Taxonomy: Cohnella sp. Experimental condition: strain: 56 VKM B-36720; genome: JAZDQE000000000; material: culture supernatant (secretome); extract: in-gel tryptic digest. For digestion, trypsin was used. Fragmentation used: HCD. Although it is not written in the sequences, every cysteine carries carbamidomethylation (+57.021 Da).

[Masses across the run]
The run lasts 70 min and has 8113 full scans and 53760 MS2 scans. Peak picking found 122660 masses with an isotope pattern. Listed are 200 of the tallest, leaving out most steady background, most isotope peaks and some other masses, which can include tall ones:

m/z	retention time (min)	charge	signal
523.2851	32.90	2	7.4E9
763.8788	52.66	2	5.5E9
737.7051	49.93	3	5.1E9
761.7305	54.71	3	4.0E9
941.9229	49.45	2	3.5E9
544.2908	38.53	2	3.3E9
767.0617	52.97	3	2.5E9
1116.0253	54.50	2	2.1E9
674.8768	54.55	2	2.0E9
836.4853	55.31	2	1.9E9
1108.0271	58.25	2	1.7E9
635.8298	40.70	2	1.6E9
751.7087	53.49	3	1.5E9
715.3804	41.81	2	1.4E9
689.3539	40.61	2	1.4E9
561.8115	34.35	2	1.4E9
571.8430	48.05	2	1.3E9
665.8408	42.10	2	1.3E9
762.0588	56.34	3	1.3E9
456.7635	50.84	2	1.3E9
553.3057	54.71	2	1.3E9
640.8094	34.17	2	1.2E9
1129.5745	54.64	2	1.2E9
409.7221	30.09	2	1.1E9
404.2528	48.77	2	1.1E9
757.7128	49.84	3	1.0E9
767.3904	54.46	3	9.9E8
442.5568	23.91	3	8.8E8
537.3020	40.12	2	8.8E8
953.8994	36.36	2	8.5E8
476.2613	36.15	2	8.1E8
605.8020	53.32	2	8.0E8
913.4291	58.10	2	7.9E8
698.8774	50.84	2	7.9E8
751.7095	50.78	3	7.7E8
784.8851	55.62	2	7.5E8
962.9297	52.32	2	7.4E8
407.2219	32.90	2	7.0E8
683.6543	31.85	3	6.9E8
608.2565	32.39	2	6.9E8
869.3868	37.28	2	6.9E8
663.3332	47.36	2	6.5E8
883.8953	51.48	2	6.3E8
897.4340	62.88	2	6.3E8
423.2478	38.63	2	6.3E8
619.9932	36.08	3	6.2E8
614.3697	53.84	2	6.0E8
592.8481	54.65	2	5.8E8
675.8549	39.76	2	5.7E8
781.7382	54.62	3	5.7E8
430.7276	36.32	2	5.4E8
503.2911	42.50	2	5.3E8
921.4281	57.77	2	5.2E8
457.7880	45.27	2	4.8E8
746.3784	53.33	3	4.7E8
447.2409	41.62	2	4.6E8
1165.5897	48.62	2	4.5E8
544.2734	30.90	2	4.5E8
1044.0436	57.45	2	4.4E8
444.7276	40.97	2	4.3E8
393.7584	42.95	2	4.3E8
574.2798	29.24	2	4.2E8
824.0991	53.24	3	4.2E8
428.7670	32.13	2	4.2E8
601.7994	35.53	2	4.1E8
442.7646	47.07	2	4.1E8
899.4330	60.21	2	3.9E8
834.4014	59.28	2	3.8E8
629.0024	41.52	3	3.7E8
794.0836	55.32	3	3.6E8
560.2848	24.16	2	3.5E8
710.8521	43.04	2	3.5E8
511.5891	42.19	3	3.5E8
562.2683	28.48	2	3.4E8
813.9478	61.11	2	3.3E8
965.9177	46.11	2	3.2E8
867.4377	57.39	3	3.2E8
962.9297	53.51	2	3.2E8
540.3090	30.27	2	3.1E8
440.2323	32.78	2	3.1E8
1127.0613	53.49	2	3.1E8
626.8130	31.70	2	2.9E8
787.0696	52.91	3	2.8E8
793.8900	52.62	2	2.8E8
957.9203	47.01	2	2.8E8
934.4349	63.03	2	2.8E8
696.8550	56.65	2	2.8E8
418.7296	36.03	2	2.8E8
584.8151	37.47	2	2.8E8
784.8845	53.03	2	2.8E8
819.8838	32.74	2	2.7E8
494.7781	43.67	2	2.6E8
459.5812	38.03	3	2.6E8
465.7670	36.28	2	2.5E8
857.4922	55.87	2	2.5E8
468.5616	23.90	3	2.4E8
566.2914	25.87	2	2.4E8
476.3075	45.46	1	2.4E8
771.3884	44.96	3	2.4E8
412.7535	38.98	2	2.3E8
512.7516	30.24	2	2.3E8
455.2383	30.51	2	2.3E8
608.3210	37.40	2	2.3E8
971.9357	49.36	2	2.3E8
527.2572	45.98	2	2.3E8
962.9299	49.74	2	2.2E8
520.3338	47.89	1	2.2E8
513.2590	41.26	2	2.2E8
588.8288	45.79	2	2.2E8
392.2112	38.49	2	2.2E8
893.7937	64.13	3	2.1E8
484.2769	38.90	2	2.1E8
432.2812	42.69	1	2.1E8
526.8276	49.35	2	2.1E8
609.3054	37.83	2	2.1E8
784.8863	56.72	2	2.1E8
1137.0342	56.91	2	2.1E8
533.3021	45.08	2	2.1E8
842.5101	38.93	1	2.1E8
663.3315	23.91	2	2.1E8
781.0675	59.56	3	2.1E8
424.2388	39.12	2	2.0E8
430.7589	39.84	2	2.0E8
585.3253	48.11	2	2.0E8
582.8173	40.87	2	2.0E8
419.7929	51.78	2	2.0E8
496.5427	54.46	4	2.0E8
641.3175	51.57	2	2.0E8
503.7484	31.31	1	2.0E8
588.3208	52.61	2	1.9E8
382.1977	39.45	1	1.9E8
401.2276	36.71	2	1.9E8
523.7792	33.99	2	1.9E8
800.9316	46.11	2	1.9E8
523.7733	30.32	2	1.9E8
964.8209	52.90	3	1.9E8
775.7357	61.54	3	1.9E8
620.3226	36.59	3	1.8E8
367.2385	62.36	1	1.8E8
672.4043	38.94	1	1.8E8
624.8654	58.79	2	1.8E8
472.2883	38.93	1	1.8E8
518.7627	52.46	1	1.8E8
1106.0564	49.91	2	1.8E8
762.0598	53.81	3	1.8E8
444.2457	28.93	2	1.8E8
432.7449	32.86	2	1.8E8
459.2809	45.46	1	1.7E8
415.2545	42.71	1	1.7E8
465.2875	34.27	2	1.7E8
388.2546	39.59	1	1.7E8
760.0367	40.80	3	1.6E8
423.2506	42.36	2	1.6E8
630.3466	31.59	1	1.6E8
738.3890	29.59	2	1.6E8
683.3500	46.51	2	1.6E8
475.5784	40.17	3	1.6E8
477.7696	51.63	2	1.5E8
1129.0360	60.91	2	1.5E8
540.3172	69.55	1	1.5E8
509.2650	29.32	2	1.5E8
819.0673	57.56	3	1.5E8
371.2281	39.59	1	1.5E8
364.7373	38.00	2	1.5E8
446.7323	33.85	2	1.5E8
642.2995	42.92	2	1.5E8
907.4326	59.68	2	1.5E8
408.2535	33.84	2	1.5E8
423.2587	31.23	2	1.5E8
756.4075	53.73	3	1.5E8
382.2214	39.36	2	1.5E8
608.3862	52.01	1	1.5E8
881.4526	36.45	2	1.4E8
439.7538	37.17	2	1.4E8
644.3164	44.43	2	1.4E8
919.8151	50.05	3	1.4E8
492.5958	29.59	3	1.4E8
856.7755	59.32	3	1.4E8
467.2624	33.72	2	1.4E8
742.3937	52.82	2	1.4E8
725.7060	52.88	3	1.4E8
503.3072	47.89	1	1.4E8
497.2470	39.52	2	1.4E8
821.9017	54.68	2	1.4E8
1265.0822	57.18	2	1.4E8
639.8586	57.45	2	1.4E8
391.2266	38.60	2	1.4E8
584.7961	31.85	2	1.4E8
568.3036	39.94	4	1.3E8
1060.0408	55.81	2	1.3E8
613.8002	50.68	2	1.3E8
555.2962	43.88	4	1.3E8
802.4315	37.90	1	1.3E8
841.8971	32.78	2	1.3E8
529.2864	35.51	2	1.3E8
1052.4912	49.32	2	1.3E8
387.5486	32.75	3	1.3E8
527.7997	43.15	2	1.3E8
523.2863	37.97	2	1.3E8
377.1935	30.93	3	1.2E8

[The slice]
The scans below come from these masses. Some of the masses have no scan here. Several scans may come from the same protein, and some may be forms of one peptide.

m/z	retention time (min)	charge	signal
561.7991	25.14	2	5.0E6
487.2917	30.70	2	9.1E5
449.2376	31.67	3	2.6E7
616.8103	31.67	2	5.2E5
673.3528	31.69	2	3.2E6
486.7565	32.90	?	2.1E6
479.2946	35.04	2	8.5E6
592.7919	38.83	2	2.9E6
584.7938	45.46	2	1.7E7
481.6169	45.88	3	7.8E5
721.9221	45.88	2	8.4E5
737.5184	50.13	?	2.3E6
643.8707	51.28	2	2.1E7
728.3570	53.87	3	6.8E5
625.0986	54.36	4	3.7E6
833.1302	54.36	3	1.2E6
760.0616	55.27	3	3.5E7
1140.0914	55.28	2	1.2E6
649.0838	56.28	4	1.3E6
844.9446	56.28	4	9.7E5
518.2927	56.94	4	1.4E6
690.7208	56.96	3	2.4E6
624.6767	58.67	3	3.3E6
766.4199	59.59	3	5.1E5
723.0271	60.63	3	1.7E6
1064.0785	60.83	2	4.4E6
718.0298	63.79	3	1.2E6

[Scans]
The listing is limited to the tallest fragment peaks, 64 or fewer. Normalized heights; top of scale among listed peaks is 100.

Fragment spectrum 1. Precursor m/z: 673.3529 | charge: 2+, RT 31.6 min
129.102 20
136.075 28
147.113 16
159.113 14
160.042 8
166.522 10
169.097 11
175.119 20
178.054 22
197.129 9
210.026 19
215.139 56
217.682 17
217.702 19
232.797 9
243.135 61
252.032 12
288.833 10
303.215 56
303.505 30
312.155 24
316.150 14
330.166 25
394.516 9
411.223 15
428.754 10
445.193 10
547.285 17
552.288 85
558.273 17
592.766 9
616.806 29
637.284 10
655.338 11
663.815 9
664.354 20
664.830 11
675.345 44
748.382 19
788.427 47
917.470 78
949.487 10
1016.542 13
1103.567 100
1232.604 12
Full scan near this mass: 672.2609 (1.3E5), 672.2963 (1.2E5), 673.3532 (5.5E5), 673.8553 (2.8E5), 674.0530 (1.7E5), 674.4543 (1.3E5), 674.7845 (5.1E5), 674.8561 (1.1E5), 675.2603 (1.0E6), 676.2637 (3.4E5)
Leading candidate: IESVEIQEDKR (prob. 99%)
Explained peaks: 175.119 [y1]; 215.139 [a2]; 243.135 [b2]; 303.215 [y2]; 312.155 [b3-H2O]; 316.150 [int(ESV)]; 330.166 [b3]; 411.223 [b4-H2O]; 445.193 [int(ESVE)]; 547.285 [y4]; 552.288 [y9++]; 558.273 [b5]; 616.806 [y10++]; 664.354 [p-H2O++]; 675.345 [y5]; 788.427 [y6]; 917.470 [y7]; 1016.542 [y8]; 1103.567 [y9]; 1232.604 [y10]

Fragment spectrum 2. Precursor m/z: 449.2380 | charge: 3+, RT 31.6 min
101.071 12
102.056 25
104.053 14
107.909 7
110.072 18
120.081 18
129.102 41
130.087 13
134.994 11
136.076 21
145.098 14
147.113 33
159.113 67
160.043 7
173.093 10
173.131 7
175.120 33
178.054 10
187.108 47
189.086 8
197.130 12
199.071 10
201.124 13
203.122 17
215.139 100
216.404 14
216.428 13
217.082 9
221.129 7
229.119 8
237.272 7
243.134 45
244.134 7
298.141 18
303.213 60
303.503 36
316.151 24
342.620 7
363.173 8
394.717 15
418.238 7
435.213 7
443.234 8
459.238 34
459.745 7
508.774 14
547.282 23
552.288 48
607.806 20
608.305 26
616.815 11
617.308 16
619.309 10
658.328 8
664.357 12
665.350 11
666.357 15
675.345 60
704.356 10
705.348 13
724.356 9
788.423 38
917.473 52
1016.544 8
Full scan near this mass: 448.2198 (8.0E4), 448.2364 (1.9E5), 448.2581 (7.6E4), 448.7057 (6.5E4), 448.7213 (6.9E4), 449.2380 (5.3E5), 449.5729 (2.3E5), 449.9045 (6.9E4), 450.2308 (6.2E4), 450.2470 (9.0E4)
Same neutral mass as scan 1, at another charge and at about the same time. The peaks in common include scan 1's y2, y4, y5, y6, y7, y8, y9++ and y10++.
Leading candidate: IESVEIQEDKR (prob. 99%)
Explained peaks: 101.071 [immonium Q]; 102.056 [immonium E]; 159.113 [int(SV-CO)]; 175.120 [y1]; 187.108 [int(SV)]; 189.086 [int(ES-CO)]; 199.071 [int(ES-H2O)]; 201.124 [int(VE-CO)]; 215.139 [a2]; 217.082 [int(ES)]; 229.119 [int(VE)]; 243.134 [b2]; 298.141 [int(ESV-H2O)]; 303.213 [y2]; 316.151 [int(ESV)]; 394.717 [y6++]; 418.238 [y3]; 443.234 [p-H2O+++]; 459.238 [y7++]; 508.774 [y8++]; 547.282 [y4]; 552.288 [y9++]; 607.806 [y10-H2O++]; 608.305 [y10-NH3++]; 616.815 [y10++]; 658.328 [y5-NH3]; 675.345 [y5]; 788.423 [y6]; 917.473 [y7]; 1016.544 [y8]

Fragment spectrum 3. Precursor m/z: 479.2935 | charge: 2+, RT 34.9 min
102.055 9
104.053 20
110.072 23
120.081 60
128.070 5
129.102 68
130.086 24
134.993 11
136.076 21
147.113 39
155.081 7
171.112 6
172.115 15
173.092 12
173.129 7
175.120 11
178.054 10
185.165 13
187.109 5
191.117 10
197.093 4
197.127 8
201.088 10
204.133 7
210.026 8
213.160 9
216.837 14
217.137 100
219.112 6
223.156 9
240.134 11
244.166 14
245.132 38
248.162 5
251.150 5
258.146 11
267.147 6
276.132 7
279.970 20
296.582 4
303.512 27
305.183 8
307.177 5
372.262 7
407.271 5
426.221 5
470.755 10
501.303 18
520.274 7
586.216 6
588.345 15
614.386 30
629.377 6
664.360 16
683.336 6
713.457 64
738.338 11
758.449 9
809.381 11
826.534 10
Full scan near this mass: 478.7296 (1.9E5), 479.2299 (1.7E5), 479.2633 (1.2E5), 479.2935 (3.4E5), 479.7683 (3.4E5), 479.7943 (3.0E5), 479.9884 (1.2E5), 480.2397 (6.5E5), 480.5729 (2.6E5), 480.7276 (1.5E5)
Leading candidate: MIVIEKPK (prob. 99%)
Explained peaks: 102.055 [immonium E]; 104.053 [immonium M]; 129.102 [y1-H2O]; 130.086 [y1-NH3]; 147.113 [y1]; 217.137 [a2]; 244.166 [y2]; 245.132 [b2]; 372.262 [y3]; 501.303 [y4]; 614.386 [y5]; 713.457 [y6]; 826.534 [y7]

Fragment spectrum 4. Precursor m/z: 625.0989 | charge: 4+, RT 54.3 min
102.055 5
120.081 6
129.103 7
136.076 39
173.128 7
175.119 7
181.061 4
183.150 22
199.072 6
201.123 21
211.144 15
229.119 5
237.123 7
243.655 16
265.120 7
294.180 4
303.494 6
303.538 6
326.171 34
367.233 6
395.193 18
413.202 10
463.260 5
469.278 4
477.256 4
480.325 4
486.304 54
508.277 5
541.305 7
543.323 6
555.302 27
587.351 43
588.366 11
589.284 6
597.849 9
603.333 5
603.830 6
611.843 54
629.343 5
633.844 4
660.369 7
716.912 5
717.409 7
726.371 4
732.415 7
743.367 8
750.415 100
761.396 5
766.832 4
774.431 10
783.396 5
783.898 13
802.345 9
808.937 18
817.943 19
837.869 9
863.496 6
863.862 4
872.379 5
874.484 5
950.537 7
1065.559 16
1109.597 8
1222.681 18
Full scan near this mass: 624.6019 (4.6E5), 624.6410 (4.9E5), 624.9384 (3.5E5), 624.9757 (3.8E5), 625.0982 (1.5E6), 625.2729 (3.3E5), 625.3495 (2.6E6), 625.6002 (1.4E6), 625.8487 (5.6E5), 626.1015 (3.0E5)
Leading candidate: NKKEDQPIGVIPIDSIYTPITR (prob. 99%)
Explained peaks: 102.055 [immonium E]; 136.076 [immonium Y]; 173.128 [int(SI-CO)]; 175.119 [y1]; 183.150 [int(PI-CO)]; 201.123 [int(SI)]; 211.144 [int(PI)]; 229.119 [int(ID)]; 237.123 [int(YT-CO)]; 243.655 [y4++]; 265.120 [int(YT)]; 294.180 [y5++]; 326.171 [int(PID)]; 367.233 [int(PIGV)]; 413.202 [int(PIDS)]; 469.278 [y4-NH3]; 477.256 [b8++]; 486.304 [y4]; 555.302 [b10++]; 587.351 [y5]; 603.333 [b11-NH3++]; 603.830 [b11-NH3++ iso1]; 611.843 [b11++]; 629.343 [y11-H2O++]; 660.369 [b12++]; 716.912 [b13++]; 717.409 [b13++ iso1]; 743.367 [b6]; 750.415 [y6]; 774.431 [b14++]; 808.937 [b15-H2O++]; 817.943 [b15++]; 863.496 [y7]; 874.484 [b16++]; 950.537 [y8]; 1065.559 [y9]; 1109.597 [b10]; 1222.681 [b11]

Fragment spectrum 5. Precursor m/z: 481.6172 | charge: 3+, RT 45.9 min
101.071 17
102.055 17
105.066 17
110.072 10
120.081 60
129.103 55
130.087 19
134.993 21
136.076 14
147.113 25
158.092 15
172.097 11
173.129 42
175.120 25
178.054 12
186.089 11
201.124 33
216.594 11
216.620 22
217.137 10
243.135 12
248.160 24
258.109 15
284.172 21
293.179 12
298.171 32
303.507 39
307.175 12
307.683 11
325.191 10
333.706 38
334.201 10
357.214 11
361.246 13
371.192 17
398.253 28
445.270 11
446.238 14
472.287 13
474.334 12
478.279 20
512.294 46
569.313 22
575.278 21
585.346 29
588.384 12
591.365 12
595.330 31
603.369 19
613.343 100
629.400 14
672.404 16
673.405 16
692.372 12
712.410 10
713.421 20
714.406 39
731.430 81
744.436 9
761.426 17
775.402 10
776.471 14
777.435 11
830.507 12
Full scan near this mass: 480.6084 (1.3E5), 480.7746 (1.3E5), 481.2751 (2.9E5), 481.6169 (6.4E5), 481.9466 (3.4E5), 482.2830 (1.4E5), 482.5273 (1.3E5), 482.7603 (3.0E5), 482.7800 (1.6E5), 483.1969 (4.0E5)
Leading candidate: RAGINTVQELITK (prob. 99%)
Explained peaks: 101.071 [immonium Q]; 102.055 [immonium E]; 129.103 [y1-H2O]; 130.087 [y1-NH3]; 147.113 [y1]; 248.160 [y2]; 298.171 [b6-H2O++]; 307.175 [b6++]; 357.214 [y6-H2O++]; 361.246 [y3]; 371.192 [int(QEL)]; 398.253 [b4]; 474.334 [y4]; 512.294 [b5]; 585.346 [a6]; 595.330 [b6-H2O]; 603.369 [y5]; 613.343 [b6]; 712.410 [b7]; 713.421 [y6-H2O]; 714.406 [y6-NH3]; 731.430 [y6]; 830.507 [y7]

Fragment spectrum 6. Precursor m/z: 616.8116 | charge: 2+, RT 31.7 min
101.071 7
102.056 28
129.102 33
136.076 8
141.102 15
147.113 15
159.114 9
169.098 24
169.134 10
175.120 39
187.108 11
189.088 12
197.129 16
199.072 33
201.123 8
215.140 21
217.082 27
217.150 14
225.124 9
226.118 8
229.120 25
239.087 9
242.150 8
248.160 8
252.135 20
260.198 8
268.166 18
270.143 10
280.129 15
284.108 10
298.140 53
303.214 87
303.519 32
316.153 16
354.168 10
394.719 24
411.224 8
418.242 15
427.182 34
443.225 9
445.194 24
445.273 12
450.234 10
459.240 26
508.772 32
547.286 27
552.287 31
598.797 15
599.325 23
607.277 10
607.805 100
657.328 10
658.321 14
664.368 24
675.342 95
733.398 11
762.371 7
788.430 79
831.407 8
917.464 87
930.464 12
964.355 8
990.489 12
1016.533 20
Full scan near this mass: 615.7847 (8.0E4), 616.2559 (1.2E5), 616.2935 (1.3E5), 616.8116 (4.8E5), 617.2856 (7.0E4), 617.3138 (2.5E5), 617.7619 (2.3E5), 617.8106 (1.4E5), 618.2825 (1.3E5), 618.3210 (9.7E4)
Compared with scan 1, the neutral mass is about 113.08 Da lighter. The two peak together, so the shorter may have broken off the longer in the ion source. Shared peaks include that scan's y1, y2, y4, y5, y6, y7, y8 and y9++. Shifted by that mass: that scan's b3 to 217.082 (b2 here), b5 to 445.194 (b4 here).
Leading candidate: ESVEIQEDKR (prob. 99%)
Explained peaks: 101.071 [immonium Q]; 102.056 [a1]; 159.114 [int(SV-CO)]; 169.098 [int(SV-H2O)]; 175.120 [y1]; 187.108 [int(SV)]; 189.088 [a2]; 199.072 [b2-H2O]; 201.123 [int(VE-CO)]; 217.082 [b2]; 229.120 [int(VE)]; 242.150 [int(IQ)]; 298.140 [b3-H2O]; 303.214 [y2]; 316.153 [b3]; 394.719 [y6++]; 418.242 [y3]; 427.182 [b4-H2O]; 445.194 [b4]; 450.234 [y7-H2O++]; 459.240 [y7++]; 508.772 [y8++]; 547.286 [y4]; 552.287 [y9++]; 607.805 [p-H2O++]; 657.328 [y5-H2O]; 658.321 [y5-NH3]; 675.342 [y5]; 788.430 [y6]; 917.464 [y7]; 1016.533 [y8]

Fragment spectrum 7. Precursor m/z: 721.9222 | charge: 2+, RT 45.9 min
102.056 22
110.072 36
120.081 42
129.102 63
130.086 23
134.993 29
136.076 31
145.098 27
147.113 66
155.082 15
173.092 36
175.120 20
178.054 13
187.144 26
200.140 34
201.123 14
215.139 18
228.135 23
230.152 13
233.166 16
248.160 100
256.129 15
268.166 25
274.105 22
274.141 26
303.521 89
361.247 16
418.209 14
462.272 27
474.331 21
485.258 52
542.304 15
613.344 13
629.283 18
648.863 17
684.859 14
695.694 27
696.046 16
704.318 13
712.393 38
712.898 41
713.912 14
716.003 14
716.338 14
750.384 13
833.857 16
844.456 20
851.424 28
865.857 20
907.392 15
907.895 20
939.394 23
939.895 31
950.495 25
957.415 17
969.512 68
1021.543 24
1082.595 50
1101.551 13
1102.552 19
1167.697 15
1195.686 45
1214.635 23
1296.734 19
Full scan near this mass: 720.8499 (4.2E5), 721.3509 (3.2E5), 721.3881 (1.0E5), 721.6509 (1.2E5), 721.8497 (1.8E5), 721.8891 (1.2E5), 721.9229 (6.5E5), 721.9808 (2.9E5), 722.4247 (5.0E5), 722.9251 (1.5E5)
The same neutral mass as scan 5, at another charge and at about the same time. Shared peaks include that scan's b6, y1, y2, y3 and y4.
Leading candidate: RAGINTVQELITK (prob. 90%)
Explained peaks: 102.056 [immonium E]; 129.102 [y1-H2O]; 130.086 [y1-NH3]; 147.113 [y1]; 230.152 [y2-H2O]; 248.160 [y2]; 361.247 [y3]; 474.331 [y4]; 485.258 [b9++]; 613.344 [b6]; 648.863 [b12++]; 969.512 [b9]; 1082.595 [b10]; 1195.686 [b11]; 1296.734 [b12]

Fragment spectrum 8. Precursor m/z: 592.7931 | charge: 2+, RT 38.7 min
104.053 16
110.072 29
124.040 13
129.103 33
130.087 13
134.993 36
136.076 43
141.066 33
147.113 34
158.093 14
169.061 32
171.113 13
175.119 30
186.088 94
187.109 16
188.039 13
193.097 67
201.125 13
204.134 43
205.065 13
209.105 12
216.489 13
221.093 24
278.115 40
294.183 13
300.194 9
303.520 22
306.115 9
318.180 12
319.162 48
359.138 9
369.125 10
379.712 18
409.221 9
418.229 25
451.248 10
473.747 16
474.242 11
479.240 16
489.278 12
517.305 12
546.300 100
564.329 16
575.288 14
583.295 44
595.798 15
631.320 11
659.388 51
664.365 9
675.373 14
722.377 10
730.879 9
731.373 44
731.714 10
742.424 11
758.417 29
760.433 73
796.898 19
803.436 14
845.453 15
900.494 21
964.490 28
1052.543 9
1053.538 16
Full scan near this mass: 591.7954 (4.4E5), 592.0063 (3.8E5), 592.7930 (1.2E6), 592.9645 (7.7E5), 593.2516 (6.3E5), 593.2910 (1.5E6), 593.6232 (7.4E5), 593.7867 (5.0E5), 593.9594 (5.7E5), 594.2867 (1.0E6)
Leading candidate: GYGM[Oxidation]TLGNSLR (prob. 99%)
Explained peaks: 104.053 [immonium M]; 136.076 [immonium Y]; 158.093 [y1-NH3]; 175.119 [y1]; 193.097 [a2]; 221.093 [b2]; 278.115 [b3]; 306.115 [int(GM[Oxidation]T)]; 473.747 [y9-H2O++]; 489.278 [y4]; 546.300 [y5]; 575.288 [b6-CH4SO]; 659.388 [y6]; 742.424 [y7-H2O]; 760.433 [y7]; 900.494 [y9-CH4SO]; 964.490 [y9]

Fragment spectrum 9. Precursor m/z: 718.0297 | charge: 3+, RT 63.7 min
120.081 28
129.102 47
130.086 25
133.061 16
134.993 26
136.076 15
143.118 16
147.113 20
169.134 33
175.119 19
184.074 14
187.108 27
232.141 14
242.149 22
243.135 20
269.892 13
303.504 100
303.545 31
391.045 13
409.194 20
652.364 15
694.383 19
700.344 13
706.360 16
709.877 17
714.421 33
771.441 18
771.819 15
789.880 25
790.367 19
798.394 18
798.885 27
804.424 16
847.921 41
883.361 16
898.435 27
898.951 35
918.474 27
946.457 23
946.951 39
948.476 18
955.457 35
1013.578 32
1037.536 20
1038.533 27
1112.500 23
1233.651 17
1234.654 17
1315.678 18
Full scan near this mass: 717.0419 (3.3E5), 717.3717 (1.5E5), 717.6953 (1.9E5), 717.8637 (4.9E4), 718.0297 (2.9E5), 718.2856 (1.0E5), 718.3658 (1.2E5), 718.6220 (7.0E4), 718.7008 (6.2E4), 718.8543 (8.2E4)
Leading candidate: AGINTVQELITKTEEDMMK isolated at M+1 (prob. 90%)
Explained peaks: 129.102 [y1-H2O]; 130.086 [y1-NH3]; 147.113 [y1]; 242.149 [b3]; 409.194 [y3]; 789.880 [y13-NH3++]; 798.394 [y13++]; 847.921 [y14++]; 883.361 [y7]; 898.435 [y15++]; 946.457 [y16-H2O++]; 946.951 [y16-NH3++]; 955.457 [y16++]; 1112.500 [y9]

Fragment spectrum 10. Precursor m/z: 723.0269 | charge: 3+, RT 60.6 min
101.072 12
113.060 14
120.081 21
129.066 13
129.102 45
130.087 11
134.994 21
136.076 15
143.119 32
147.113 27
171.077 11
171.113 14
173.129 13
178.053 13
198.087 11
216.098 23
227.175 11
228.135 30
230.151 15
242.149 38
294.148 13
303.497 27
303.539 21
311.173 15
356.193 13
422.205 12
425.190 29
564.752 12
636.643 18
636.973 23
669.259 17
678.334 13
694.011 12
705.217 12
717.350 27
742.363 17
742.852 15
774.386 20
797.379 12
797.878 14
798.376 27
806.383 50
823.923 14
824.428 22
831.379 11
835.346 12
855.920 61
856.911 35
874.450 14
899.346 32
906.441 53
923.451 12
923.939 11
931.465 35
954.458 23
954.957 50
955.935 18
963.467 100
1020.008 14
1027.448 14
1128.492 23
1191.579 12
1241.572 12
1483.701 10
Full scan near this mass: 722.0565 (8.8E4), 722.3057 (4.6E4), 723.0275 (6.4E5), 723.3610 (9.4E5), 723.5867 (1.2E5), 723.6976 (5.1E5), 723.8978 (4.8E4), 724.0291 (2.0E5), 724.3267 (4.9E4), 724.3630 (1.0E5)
Leading candidate: AGINTVQELITKTEEDMM[Oxidation]K (prob. 90%) / AGINTVQELITKTEEDM[Oxidation]MK (prob. 5%)
The doubt is over which residue is modified.
Explained peaks, taking the likeliest candidate: 101.072 [a2]; 129.066 [b2]; 129.102 [y1-H2O]; 130.087 [y1-NH3]; 143.119 [int(GI-CO)]; 147.113 [y1]; 171.113 [int(GI)]; 198.087 [int(NT-H2O)]; 216.098 [int(NT)]; 227.175 [int(LI)]; 228.135 [int(IN)]; 230.151 [y2-CH4SO]; 242.149 [b3]; 294.148 [y2]; 356.193 [b4]; 425.190 [y3]; 564.752 [y9++]; 669.259 [y5]; 717.350 [p-NH3+++]; 742.363 [y12++]; 774.386 [y13-CH4SO++]; 797.379 [y13-H2O++]; 797.878 [y13-NH3++]; 798.376 [y13-NH3++ iso1]; 806.383 [y13++]; 823.923 [y14-CH4SO++]; 824.428 [y14-CH4SO++ iso1]; 835.346 [y7-CH4SO]; 855.920 [y14++]; 874.450 [y15-CH4SO++]; 899.346 [y7]; 906.441 [y15++]; 931.465 [y16-CH4SO++]; 954.458 [y16-H2O++]; 954.957 [y16-NH3++]; 963.467 [y16++]; 1020.008 [y17++]; 1027.448 [y8]; 1128.492 [y9]; 1241.572 [y10]; 1483.701 [y12]

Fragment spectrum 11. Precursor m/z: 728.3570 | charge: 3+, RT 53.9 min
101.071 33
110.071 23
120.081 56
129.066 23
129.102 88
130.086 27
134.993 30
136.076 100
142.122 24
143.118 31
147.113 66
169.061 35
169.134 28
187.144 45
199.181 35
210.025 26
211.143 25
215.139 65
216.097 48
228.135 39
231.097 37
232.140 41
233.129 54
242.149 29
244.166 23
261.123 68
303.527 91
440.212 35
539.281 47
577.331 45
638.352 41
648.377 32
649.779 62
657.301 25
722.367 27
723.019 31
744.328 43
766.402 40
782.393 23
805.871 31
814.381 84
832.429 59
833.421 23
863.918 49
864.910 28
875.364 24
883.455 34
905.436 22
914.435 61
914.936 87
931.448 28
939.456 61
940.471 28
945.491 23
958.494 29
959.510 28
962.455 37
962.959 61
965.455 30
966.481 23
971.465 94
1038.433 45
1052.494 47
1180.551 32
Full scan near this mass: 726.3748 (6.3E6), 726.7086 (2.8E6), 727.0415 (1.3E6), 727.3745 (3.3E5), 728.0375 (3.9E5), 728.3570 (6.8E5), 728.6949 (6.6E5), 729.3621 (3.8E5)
Leading candidate: AGINTVQELITKTEEDM[Dioxidation]MK (prob. 20%) / AGINTVQELITKTEEDMM[Dioxidation]K (prob. 15%)
The doubt is over which residue is modified.
Explained peaks, taking the likeliest candidate: 101.071 [a2]; 129.066 [b2]; 129.102 [y1-H2O]; 130.086 [y1-NH3]; 147.113 [y1]; 242.149 [b3]; 261.123 [y2-NH3]; 440.212 [b5-NH3]; 539.281 [b6-NH3]; 722.367 [p-H2O+++]; 805.871 [y13-NH3++]; 814.381 [y13++]; 863.918 [y14++]; 905.436 [y15-H2O++]; 914.435 [y15++]; 914.936 [y15++ iso1]; 962.455 [y16-H2O++]; 962.959 [y16-NH3++]; 971.465 [y16++]

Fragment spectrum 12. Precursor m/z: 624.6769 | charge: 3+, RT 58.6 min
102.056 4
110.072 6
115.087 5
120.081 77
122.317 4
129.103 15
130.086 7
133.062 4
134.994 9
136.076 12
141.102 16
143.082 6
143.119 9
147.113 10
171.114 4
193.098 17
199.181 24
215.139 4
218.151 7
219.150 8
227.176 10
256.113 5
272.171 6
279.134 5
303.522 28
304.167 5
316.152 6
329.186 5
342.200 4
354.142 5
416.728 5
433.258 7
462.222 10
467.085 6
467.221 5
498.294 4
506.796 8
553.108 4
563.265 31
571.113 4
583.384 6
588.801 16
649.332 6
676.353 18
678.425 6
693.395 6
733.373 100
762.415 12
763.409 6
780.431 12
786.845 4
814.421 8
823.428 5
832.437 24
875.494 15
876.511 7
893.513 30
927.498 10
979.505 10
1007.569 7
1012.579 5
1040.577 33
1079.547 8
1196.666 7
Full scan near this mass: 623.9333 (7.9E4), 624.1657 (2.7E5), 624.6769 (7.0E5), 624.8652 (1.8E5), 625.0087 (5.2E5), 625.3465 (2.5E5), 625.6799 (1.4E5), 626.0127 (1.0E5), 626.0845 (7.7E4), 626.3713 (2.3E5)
Leading candidate: ILTDHLSLFVGLTDEAK (prob. 99%)
Explained peaks: 102.056 [immonium E]; 110.072 [immonium H]; 120.081 [immonium F]; 129.103 [y1-H2O]; 130.086 [y1-NH3]; 143.119 [int(GL-CO)]; 147.113 [y1]; 171.114 [int(GL)]; 199.181 [a2]; 215.139 [int(LT)]; 218.151 [y2]; 227.176 [b2]; 304.167 [int(FVG)]; 329.186 [y3-H2O]; 354.142 [int(TDH)]; 416.728 [y8++]; 462.222 [y4]; 563.265 [y5]; 676.353 [y6]; 693.395 [b6]; 733.373 [y7]; 762.415 [b7-H2O]; 763.409 [b14++]; 780.431 [b7]; 814.421 [y8-H2O]; 823.428 [y15++]; 832.437 [y8]; 875.494 [b8-H2O]; 893.513 [b8]; 979.505 [y9]; 1012.579 [a9]; 1040.577 [b9]; 1196.666 [b11]

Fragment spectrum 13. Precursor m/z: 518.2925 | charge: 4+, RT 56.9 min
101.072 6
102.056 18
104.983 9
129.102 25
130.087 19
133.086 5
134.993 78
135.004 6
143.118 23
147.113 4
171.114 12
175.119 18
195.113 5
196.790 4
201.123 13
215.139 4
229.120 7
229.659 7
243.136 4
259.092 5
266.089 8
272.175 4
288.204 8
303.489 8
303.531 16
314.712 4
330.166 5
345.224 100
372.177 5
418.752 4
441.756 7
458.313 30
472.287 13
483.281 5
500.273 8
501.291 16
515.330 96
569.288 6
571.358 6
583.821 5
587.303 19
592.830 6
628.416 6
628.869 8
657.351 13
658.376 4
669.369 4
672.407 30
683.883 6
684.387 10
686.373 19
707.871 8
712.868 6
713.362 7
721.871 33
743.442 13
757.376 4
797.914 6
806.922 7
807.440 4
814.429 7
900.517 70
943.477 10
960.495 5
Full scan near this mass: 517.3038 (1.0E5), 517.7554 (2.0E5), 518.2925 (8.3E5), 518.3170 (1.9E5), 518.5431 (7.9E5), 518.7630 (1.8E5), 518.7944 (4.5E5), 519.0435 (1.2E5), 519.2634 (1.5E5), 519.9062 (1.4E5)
Leading candidate: KSLEEVQEKLEELGLGLR (prob. 99%)
Explained peaks: 101.072 [immonium Q]; 102.056 [immonium E]; 143.118 [int(LG-CO)]; 171.114 [int(LG)]; 175.119 [y1]; 201.123 [int(SL)]; 215.139 [int(LE-CO)]; 229.120 [int(EV)]; 229.659 [y4++]; 243.136 [int(LE)]; 259.092 [int(EE)]; 288.204 [y2]; 314.712 [y6++]; 330.166 [int(SLE)]; 345.224 [y3]; 372.177 [int(LEE)]; 458.313 [y4]; 500.273 [int(EKLE)]; 515.330 [y5]; 569.288 [b5-H2O]; 583.821 [b10-H2O++]; 587.303 [b5]; 592.830 [b10++]; 628.416 [y6]; 628.869 [y11++]; 657.351 [b11++]; 658.376 [a6]; 683.883 [y12-H2O++]; 684.387 [y12-NH3++]; 686.373 [b6]; 712.868 [b12-H2O++]; 713.362 [b12-NH3++]; 721.871 [b12++]; 797.914 [b14-H2O++]; 806.922 [b14++]; 814.429 [b7]; 943.477 [b8]

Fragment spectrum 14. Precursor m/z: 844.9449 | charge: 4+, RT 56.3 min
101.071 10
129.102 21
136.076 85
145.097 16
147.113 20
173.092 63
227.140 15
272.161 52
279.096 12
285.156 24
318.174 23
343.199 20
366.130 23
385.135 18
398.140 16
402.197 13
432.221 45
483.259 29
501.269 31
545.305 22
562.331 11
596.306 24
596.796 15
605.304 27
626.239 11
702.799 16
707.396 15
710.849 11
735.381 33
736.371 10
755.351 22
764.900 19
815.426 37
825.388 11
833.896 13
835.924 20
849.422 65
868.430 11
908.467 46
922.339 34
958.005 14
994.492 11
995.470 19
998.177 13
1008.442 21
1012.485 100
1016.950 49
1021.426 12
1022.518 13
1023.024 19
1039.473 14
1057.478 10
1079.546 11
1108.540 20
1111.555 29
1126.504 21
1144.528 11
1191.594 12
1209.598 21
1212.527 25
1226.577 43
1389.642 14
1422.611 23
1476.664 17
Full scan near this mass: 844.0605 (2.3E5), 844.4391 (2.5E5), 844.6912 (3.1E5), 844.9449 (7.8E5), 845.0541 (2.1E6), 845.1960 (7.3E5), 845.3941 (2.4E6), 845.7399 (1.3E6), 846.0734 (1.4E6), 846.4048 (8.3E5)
Leading candidate: VGQVTNYDKLTLEVWTDGSIRPEEAVSLGAK isolated at M+1 (prob. 85%)
Explained peaks: 101.071 [immonium Q]; 129.102 [a2]; 136.076 [immonium Y]; 147.113 [y1]; 285.156 [b3]; 707.396 [y14++]; 764.900 [y15++]; 815.426 [y16++]; 908.467 [y17++]; 958.005 [y18++]; 998.177 [y27+++]; 1022.518 [y19++]; 1023.024 [y19++ iso1]

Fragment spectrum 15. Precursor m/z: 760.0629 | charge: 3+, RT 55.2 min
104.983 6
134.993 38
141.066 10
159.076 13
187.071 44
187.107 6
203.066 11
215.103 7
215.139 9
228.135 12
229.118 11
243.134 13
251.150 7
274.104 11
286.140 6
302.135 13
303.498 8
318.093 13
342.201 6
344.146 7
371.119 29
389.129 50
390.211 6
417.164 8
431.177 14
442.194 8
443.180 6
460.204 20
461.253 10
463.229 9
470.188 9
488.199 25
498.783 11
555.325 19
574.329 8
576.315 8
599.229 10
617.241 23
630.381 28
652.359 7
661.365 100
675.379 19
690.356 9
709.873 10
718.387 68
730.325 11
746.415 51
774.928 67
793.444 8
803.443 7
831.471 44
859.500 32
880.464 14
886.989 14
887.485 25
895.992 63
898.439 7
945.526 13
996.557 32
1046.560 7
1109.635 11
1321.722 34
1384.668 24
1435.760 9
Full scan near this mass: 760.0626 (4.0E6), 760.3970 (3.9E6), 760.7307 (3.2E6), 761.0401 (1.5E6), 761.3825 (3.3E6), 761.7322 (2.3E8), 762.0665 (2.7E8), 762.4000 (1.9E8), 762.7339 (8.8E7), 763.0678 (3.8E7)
Leading candidate: ADSDVEILNPDLHIATLASGAR (prob. 99%)
Explained peaks: 159.076 [a2]; 187.071 [b2]; 187.107 [int(DV-CO)]; 203.066 [int(DS)]; 215.103 [int(DV)]; 215.139 [int(TL)]; 228.135 [int(LN)]; 229.118 [int(VE)]; 243.134 [int(EI)]; 251.150 [int(LH)]; 274.104 [b3]; 302.135 [int(SDV)]; 318.093 [int(DSD)]; 342.201 [int(VEI)]; 344.146 [int(DVE)]; 371.119 [b4-H2O]; 389.129 [b4]; 390.211 [y4]; 417.164 [int(DSDV)]; 431.177 [int(SDVE)]; 460.204 [a5]; 463.229 [int(PDLH)]; 470.188 [b5-H2O]; 488.199 [b5]; 498.783 [y10++]; 555.325 [y11++]; 574.329 [y6]; 576.315 [int(PDLHI)]; 599.229 [b6-H2O]; 617.241 [b6]; 652.359 [y13-H2O++]; 661.365 [y13++]; 675.379 [y7]; 709.873 [y14-NH3++]; 718.387 [y14++]; 730.325 [b7]; 746.415 [y8]; 774.928 [y15++]; 831.471 [y16++]; 859.500 [y9]; 886.989 [y17-H2O++]; 887.485 [y17-NH3++]; 895.992 [y17++]; 945.526 [y18++]; 996.557 [y10]; 1046.560 [y20++]; 1109.635 [y11]; 1321.722 [y13]; 1435.760 [y14]

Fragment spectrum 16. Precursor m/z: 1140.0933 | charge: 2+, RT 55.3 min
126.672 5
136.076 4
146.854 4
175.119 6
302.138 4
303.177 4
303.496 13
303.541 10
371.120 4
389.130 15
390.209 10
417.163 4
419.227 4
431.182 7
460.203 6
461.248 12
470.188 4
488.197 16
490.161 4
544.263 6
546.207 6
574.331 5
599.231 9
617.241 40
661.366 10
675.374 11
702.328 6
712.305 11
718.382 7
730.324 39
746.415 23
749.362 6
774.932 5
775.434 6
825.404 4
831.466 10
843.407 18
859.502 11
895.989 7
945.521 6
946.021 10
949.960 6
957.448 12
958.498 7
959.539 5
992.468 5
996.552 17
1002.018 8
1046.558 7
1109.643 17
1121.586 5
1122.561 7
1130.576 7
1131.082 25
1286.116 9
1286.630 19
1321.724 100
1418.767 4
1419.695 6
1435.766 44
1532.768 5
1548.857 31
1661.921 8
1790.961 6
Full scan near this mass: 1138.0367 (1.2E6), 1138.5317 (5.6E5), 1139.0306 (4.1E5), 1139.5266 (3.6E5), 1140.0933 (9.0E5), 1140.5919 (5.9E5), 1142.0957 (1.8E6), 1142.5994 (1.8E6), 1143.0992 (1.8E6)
Leading candidate: ADSDVEILNPDLHIATLASGAR isolated at M+1 (prob. 99%)
Explained peaks: 175.119 [y1]; 303.177 [y3]; 371.120 [b4-H2O]; 389.130 [b4]; 390.209 [y4]; 417.163 [int(DSDV)]; 460.203 [a5]; 461.248 [y5]; 470.188 [b5-H2O]; 488.197 [b5]; 574.331 [y6]; 599.231 [b6-H2O]; 617.241 [b6]; 661.366 [y13++]; 675.374 [y7]; 702.328 [a7]; 712.305 [b7-H2O]; 718.382 [y14++]; 730.324 [b7]; 746.415 [y8]; 774.932 [y15++]; 775.434 [y15++ iso1]; 825.404 [b8-H2O]; 831.466 [y16++]; 843.407 [b8]; 859.502 [y9]; 895.989 [y17++]; 945.521 [y18++]; 946.021 [y18++ iso1]; 957.448 [b9]; 996.552 [y10]; 1046.558 [y20++]; 1109.643 [y11]; 1130.576 [p-H2O++]; 1131.082 [p-NH3++]; 1321.724 [y13]; 1419.695 [b13]; 1435.766 [y14]; 1532.768 [b14]; 1548.857 [y15]; 1661.921 [y16]; 1790.961 [y17]

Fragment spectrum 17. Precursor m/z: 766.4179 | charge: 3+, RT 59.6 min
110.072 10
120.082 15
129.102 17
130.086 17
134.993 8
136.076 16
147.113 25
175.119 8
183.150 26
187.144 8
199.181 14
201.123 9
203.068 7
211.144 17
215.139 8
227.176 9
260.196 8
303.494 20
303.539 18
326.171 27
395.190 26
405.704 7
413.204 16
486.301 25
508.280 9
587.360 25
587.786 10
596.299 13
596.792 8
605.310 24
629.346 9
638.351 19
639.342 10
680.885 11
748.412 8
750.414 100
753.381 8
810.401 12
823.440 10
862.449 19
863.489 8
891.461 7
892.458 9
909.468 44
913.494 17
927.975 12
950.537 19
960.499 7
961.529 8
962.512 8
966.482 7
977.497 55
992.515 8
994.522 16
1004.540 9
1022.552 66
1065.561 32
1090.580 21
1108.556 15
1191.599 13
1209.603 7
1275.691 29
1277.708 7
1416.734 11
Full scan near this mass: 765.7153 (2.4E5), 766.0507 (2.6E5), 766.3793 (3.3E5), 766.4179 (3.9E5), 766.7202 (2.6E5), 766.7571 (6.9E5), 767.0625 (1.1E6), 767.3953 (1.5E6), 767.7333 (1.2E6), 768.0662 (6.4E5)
Leading candidate: unassigned

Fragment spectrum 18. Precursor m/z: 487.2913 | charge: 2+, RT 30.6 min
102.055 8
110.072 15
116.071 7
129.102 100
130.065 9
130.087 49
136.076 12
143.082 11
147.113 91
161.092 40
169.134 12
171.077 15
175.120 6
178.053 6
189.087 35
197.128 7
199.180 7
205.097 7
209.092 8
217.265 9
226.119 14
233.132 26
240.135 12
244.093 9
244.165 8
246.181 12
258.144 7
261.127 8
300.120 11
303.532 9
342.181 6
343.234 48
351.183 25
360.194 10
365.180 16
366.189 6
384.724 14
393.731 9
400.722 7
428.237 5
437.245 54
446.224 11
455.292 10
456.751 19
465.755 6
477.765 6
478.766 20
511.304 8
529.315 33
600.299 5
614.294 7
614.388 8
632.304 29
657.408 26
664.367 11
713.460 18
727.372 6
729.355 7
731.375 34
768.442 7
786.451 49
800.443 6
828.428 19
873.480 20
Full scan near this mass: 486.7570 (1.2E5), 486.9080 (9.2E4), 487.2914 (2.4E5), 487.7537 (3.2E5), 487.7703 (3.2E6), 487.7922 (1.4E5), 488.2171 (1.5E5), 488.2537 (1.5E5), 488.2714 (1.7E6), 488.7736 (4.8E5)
Against scan 3, this peptide measures about 16.00 Da heavier. Shared peaks include that scan's y1, y2, y5 and y6. Shifted by that mass: that scan's b2 to 261.127.
Leading candidate: M[Oxidation]IVIEKPK (prob. 90%)
Explained peaks: 102.055 [immonium E]; 129.102 [y1-H2O]; 130.087 [y1-NH3]; 147.113 [y1]; 197.128 [b2-CH4SO]; 233.132 [a2]; 244.165 [y2]; 261.127 [b2]; 342.181 [b3-H2O]; 360.194 [b3]; 455.292 [p-CH4SO++]; 614.388 [y5]; 713.460 [y6]

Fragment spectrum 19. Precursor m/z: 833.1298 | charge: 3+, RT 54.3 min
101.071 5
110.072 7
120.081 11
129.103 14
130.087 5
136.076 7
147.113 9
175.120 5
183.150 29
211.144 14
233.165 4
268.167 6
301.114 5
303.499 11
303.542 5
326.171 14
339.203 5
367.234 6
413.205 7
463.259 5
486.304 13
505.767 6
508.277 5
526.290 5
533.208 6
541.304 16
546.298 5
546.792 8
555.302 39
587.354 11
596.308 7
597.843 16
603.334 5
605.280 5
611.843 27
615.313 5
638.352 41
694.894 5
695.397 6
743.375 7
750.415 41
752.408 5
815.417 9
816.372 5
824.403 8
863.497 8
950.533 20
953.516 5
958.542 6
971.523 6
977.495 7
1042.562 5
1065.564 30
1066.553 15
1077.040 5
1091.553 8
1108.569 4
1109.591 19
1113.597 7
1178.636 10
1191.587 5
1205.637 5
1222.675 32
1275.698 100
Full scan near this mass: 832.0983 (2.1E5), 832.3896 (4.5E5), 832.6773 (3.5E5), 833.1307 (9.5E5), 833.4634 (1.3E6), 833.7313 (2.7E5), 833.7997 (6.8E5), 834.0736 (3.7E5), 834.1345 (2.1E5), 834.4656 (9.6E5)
The same neutral mass as scan 4, at another charge and at about the same time. Recurring here: that scan's b11++, y1, y4, y5, y6, y7, y8 and y9.
Leading candidate: NKKEDQPIGVIPIDSIYTPITR (prob. 99%)
Explained peaks: 101.071 [immonium Q]; 136.076 [immonium Y]; 175.120 [y1]; 183.150 [int(PI-CO)]; 211.144 [int(PI)]; 268.167 [int(PIG)]; 326.171 [int(PID)]; 339.203 [int(QPI)]; 367.234 [int(PIGV)]; 413.205 [int(PIDS)]; 486.304 [y4]; 505.767 [b9++]; 526.290 [int(PIDSI)]; 546.298 [b10-H2O++]; 546.792 [b10-NH3++]; 555.302 [b10++]; 587.354 [y5]; 603.334 [b11-NH3++]; 611.843 [b11++]; 615.313 [b5]; 638.352 [y11++]; 694.894 [y12++]; 695.397 [y12++ iso1]; 743.375 [b6]; 750.415 [y6]; 863.497 [y7]; 950.533 [y8]; 953.516 [b8]; 1065.564 [y9]; 1109.591 [b10]; 1178.636 [y10]; 1205.637 [b11-NH3]; 1222.675 [b11]; 1275.698 [y11]

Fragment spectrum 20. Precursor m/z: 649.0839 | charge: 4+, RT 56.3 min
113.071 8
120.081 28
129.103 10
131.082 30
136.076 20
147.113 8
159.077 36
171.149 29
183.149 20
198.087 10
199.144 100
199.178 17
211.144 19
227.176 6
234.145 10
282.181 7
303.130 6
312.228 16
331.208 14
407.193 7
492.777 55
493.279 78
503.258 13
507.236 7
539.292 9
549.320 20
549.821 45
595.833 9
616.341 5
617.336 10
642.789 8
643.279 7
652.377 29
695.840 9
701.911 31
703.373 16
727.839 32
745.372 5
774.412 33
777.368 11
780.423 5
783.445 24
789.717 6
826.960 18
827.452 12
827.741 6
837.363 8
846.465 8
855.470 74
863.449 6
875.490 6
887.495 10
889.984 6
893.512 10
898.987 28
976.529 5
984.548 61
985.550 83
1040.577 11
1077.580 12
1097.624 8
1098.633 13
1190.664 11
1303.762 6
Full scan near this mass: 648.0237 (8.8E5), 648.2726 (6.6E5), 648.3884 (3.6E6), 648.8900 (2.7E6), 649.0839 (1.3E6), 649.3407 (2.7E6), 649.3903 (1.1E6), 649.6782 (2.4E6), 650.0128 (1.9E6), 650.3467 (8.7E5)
Relative to scan 12, the neutral mass is about 721.30 Da heavier. The peaks in common include scan 12's b2, b7, b8, b9 and y1. Moved by the same mass, divided by the ion's charge: scan 12's y8++ to 777.368 (y14++ here).
Leading candidate: ILTDHLSLFVGLTDEAKDTETM[Oxidation]K (prob. 90%)
Explained peaks: 120.081 [immonium F]; 129.103 [y1-H2O]; 147.113 [y1]; 199.178 [a2]; 227.176 [b2]; 642.789 [y11++]; 695.840 [y13-CH4SO++]; 727.839 [y13++]; 745.372 [y14-CH4SO++]; 777.368 [y14++]; 780.423 [b7]; 789.717 [y21+++]; 863.449 [b16++]; 875.490 [b8-H2O]; 893.512 [b8]; 1040.577 [b9]

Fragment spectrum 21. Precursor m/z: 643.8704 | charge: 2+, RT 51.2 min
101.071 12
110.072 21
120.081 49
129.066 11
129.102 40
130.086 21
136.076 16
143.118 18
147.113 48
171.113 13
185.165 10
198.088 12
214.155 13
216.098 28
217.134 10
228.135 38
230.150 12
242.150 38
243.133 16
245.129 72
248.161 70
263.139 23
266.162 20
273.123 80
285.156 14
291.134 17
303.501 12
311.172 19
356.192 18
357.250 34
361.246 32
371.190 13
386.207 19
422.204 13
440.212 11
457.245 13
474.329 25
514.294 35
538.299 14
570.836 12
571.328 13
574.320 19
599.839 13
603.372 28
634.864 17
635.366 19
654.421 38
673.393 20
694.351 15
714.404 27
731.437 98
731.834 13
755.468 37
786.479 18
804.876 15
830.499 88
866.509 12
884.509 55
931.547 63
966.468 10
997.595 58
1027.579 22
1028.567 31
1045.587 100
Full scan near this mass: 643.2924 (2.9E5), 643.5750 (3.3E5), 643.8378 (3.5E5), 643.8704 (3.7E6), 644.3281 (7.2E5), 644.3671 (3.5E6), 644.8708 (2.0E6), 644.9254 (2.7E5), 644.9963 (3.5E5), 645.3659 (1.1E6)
Against scan 5, this peptide measures about 156.10 Da lighter. Shared peaks include scan 5's y1, y2, y3, y4, y5, y6 and y7. Shifted by that mass: that scan's b4 to 242.150 (b3 here), b5 to 356.192 (b4 here), b6 to 457.245 (b5 here).
Leading candidate: AGINTVQELITK (prob. 99%)
Explained peaks: 101.071 [a2]; 129.066 [b2]; 129.102 [y1-H2O]; 130.086 [y1-NH3]; 143.118 [int(GI-CO)]; 147.113 [y1]; 171.113 [int(GI)]; 198.088 [int(NT-H2O)]; 214.155 [a3]; 216.098 [int(NT)]; 228.135 [int(IN)]; 230.150 [y2-H2O]; 242.150 [b3]; 243.133 [int(EL)]; 248.161 [y2]; 285.156 [int(GIN)]; 356.192 [b4]; 361.246 [y3]; 371.190 [int(QEL)]; 386.207 [int(GINT)]; 440.212 [b5-NH3]; 457.245 [b5]; 474.329 [y4]; 514.294 [y9-H2O++]; 538.299 [b6-H2O]; 570.836 [y10-H2O++]; 571.328 [y10-NH3++]; 599.839 [y11-NH3++]; 603.372 [y5]; 634.864 [p-H2O++]; 635.366 [p-H2O++ iso1]; 714.404 [y6-NH3]; 731.437 [y6]; 830.499 [y7]; 931.547 [y8]; 1027.579 [y9-H2O]; 1028.567 [y9-NH3]; 1045.587 [y9]

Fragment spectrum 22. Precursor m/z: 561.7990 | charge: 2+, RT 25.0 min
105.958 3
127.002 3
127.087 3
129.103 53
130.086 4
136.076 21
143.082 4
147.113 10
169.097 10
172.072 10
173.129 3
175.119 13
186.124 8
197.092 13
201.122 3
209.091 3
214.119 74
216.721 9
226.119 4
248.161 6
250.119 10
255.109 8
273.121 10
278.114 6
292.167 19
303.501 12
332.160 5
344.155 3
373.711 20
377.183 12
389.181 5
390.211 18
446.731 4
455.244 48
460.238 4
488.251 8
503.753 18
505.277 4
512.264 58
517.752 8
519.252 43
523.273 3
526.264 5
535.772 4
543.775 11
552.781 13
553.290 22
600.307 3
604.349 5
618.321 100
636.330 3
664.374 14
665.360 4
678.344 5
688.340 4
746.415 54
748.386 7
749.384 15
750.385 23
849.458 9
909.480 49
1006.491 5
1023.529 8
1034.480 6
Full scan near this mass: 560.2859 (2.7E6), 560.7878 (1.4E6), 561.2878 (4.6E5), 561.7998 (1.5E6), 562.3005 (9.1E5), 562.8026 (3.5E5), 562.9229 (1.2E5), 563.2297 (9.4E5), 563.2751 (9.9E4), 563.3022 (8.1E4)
Leading candidate: VNYKVENTR (prob. 99%)
Explained peaks: 136.076 [immonium Y]; 175.119 [y1]; 186.124 [a2]; 197.092 [b2-NH3]; 214.119 [b2]; 250.119 [int(NY-CO)]; 278.114 [int(NY)]; 292.167 [int(YK)]; 373.711 [y6++]; 377.183 [b3]; 390.211 [y3]; 446.731 [y7-NH3++]; 455.244 [y7++]; 488.251 [b4-NH3]; 503.753 [y8-NH3++]; 505.277 [b4]; 512.264 [y8++]; 519.252 [y4]; 553.290 [p-NH3++]; 600.307 [y5-H2O]; 604.349 [b5]; 618.321 [y5]; 746.415 [y6]; 909.480 [y7]; 1006.491 [y8-NH3]; 1023.529 [y8]

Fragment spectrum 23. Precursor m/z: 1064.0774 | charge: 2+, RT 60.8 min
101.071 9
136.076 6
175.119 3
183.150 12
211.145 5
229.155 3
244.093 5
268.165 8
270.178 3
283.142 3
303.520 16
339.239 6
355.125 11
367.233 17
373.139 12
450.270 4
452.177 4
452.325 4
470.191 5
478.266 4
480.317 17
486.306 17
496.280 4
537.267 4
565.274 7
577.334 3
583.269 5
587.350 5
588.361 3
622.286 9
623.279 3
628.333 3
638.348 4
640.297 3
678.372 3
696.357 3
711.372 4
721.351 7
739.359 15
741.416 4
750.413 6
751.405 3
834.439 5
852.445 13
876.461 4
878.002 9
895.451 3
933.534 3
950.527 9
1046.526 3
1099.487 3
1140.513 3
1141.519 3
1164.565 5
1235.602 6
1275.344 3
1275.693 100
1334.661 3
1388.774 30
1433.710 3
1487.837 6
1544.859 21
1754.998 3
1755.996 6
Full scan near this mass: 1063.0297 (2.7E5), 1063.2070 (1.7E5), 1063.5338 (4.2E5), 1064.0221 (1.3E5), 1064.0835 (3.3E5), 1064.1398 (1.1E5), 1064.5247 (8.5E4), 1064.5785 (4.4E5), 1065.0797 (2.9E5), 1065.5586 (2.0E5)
Against scan 4, the neutral mass is about 370.23 Da lighter. The peaks in common include that scan's y1, y4, y5, y6 and y8. Shifted by that mass: scan 4's b6 to 373.139 (b3 here), b10 to 739.359 (b7 here), b11 to 852.445 (b8 here).
Leading candidate: EDQPIGVIPIDSIYTPITR (prob. 99%)
Explained peaks: 101.071 [immonium Q]; 136.076 [immonium Y]; 175.119 [y1]; 183.150 [int(PI-CO)]; 211.145 [int(PI)]; 244.093 [int(DQ)]; 268.165 [int(PIG)]; 355.125 [b3-H2O]; 367.233 [int(PIGV)]; 373.139 [b3]; 452.177 [b4-H2O]; 470.191 [b4]; 480.317 [int(PIGVI)]; 486.306 [y4]; 583.269 [b5]; 587.350 [y5]; 622.286 [b6-H2O]; 638.348 [y11++]; 640.297 [b6]; 721.351 [b7-H2O]; 739.359 [b7]; 750.413 [y6]; 834.439 [b8-H2O]; 852.445 [b8]; 878.002 [y16++]; 950.527 [y8]; 1275.693 [y11]; 1388.774 [y12]; 1487.837 [y13]; 1544.859 [y14]; 1754.998 [y16]; 1755.996 [y16 iso1]

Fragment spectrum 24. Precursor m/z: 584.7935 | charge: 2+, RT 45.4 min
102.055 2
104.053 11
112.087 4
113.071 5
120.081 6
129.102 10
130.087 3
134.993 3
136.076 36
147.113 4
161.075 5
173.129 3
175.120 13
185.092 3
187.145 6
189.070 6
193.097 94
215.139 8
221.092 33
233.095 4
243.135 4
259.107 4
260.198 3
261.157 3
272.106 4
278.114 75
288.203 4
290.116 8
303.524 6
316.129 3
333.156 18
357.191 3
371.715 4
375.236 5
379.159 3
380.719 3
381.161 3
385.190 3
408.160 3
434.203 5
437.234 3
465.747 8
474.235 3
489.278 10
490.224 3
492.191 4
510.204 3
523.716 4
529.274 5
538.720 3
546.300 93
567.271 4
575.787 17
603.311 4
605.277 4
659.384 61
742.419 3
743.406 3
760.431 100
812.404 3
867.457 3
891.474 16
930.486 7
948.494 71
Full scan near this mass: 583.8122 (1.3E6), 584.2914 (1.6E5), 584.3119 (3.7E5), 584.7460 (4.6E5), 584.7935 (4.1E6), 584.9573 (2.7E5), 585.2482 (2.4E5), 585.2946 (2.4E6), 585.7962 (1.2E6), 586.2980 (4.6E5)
Relative to scan 8, the neutral mass is about 16.00 Da lighter. The peaks in common include that scan's b2, b3, y1, y4, y5, y6 and y7. Moved by the same mass: that scan's y9 to 948.494.
Leading candidate: GYGMTLGNSLR (prob. 99%)
Explained peaks: 104.053 [immonium M]; 112.087 [immonium R-NH3]; 136.076 [immonium Y]; 161.075 [int(GM-CO)]; 175.120 [y1]; 187.145 [int(TL-CO)]; 189.070 [int(GM)]; 193.097 [a2]; 215.139 [int(TL)]; 221.092 [b2]; 233.095 [int(MT)]; 272.106 [int(GMT-H2O)]; 278.114 [b3]; 288.203 [y2]; 290.116 [int(GMT)]; 371.715 [y7-H2O++]; 375.236 [y3]; 380.719 [y7++]; 437.234 [y8-H2O++]; 465.747 [y9-H2O++]; 489.278 [y4]; 492.191 [b5-H2O]; 510.204 [b5]; 529.274 [y5-NH3]; 546.300 [y5]; 575.787 [p-H2O++]; 605.277 [b6-H2O]; 659.384 [y6]; 742.419 [y7-H2O]; 743.406 [y7-NH3]; 760.431 [y7]; 891.474 [y8]; 930.486 [y9-H2O]; 948.494 [y9]

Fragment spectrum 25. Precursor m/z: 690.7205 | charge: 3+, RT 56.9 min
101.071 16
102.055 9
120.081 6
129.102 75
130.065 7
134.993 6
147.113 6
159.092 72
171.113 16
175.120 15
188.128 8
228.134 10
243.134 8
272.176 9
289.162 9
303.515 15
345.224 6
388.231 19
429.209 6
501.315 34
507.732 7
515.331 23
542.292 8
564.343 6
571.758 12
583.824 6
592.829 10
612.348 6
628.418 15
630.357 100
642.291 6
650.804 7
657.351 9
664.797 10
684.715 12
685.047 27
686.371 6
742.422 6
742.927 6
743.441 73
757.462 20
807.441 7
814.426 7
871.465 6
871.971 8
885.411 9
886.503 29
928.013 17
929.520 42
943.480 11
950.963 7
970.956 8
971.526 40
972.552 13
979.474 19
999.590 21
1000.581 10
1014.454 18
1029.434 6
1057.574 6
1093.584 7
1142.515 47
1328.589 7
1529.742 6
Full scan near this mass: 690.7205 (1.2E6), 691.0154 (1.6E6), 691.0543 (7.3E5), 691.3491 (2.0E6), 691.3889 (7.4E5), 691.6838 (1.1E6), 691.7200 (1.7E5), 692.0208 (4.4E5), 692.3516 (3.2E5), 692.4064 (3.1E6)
The same neutral mass as scan 13, in a different charge state and at about the same time. The peaks in common include that scan's b7, b8, b10++, b11++, y1, y3, y5 and y6.
Leading candidate: KSLEEVQEKLEELGLGLR (prob. 99%)
Explained peaks: 101.071 [immonium Q]; 102.055 [immonium E]; 175.120 [y1]; 228.134 [int(GLG)]; 345.224 [y3]; 515.331 [y5]; 564.343 [y10++]; 583.824 [b10-H2O++]; 592.829 [b10++]; 628.418 [y6]; 657.351 [b11++]; 684.715 [p-H2O+++]; 685.047 [p-NH3+++]; 686.371 [b6]; 742.422 [y13++]; 742.927 [y13++ iso1]; 757.462 [y7]; 814.426 [b7]; 871.465 [y15++]; 871.971 [y15++ iso1]; 886.503 [y8]; 928.013 [y16++]; 943.480 [b8]; 971.526 [y17++]; 999.590 [y9]

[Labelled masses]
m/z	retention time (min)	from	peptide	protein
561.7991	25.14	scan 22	VNYKVENTR	rpoA
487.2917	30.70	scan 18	M[Oxidation]IVIEKPK	rpoA
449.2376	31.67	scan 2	IESVEIQEDKR	rpoA
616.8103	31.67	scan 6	ESVEIQEDKR	rpoA
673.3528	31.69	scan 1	IESVEIQEDKR	rpoA
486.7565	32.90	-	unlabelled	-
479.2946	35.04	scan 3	MIVIEKPK	rpoA
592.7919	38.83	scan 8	GYGM[Oxidation]TLGNSLR	rpoA
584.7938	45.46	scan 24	GYGMTLGNSLR	rpoA
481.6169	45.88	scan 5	RAGINTVQELITK	rpoA
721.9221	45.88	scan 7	RAGINTVQELITK	rpoA
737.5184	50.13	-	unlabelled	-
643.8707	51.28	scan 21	AGINTVQELITK	rpoA
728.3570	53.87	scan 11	AGINTVQELITKTEEDM[Dioxidation]MK (only a guess)	rpoA, if the peptide is right
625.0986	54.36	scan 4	NKKEDQPIGVIPIDSIYTPITR	rpoA
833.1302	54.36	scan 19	NKKEDQPIGVIPIDSIYTPITR	rpoA
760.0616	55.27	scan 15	ADSDVEILNPDLHIATLASGAR	rpoA
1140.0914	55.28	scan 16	ADSDVEILNPDLHIATLASGAR isolated at M+1	rpoA
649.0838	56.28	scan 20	ILTDHLSLFVGLTDEAKDTETM[Oxidation]K	rpoA
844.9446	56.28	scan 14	VGQVTNYDKLTLEVWTDGSIRPEEAVSLGAK isolated at M+1	rpoA
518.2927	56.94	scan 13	KSLEEVQEKLEELGLGLR	rpoA
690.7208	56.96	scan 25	KSLEEVQEKLEELGLGLR	rpoA
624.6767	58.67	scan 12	ILTDHLSLFVGLTDEAK	rpoA
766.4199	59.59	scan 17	unlabelled	-
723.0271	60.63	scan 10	AGINTVQELITKTEEDMM[Oxidation]K (site uncertain)	rpoA
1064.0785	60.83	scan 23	EDQPIGVIPIDSIYTPITR	rpoA
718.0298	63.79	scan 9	AGINTVQELITKTEEDMMK isolated at M+1	rpoA

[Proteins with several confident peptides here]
- Scans 1, 2, 3, 4, 5, 6, 7, 8, 9, 10, 12, 13, 14, 15, 16, 18, 19, 20, 21, 22, 23, 24 and 25: 15 peptides of DNA-directed RNA polymerase subunit alpha (rpoA, A0ABT6TAV5, Cohnella hashimotonis). These scans cover residues 1-19, 31-41, 114-135, 154-238, 268-287 and 294-311 of its 314 residues. Scan 11 may belong here too.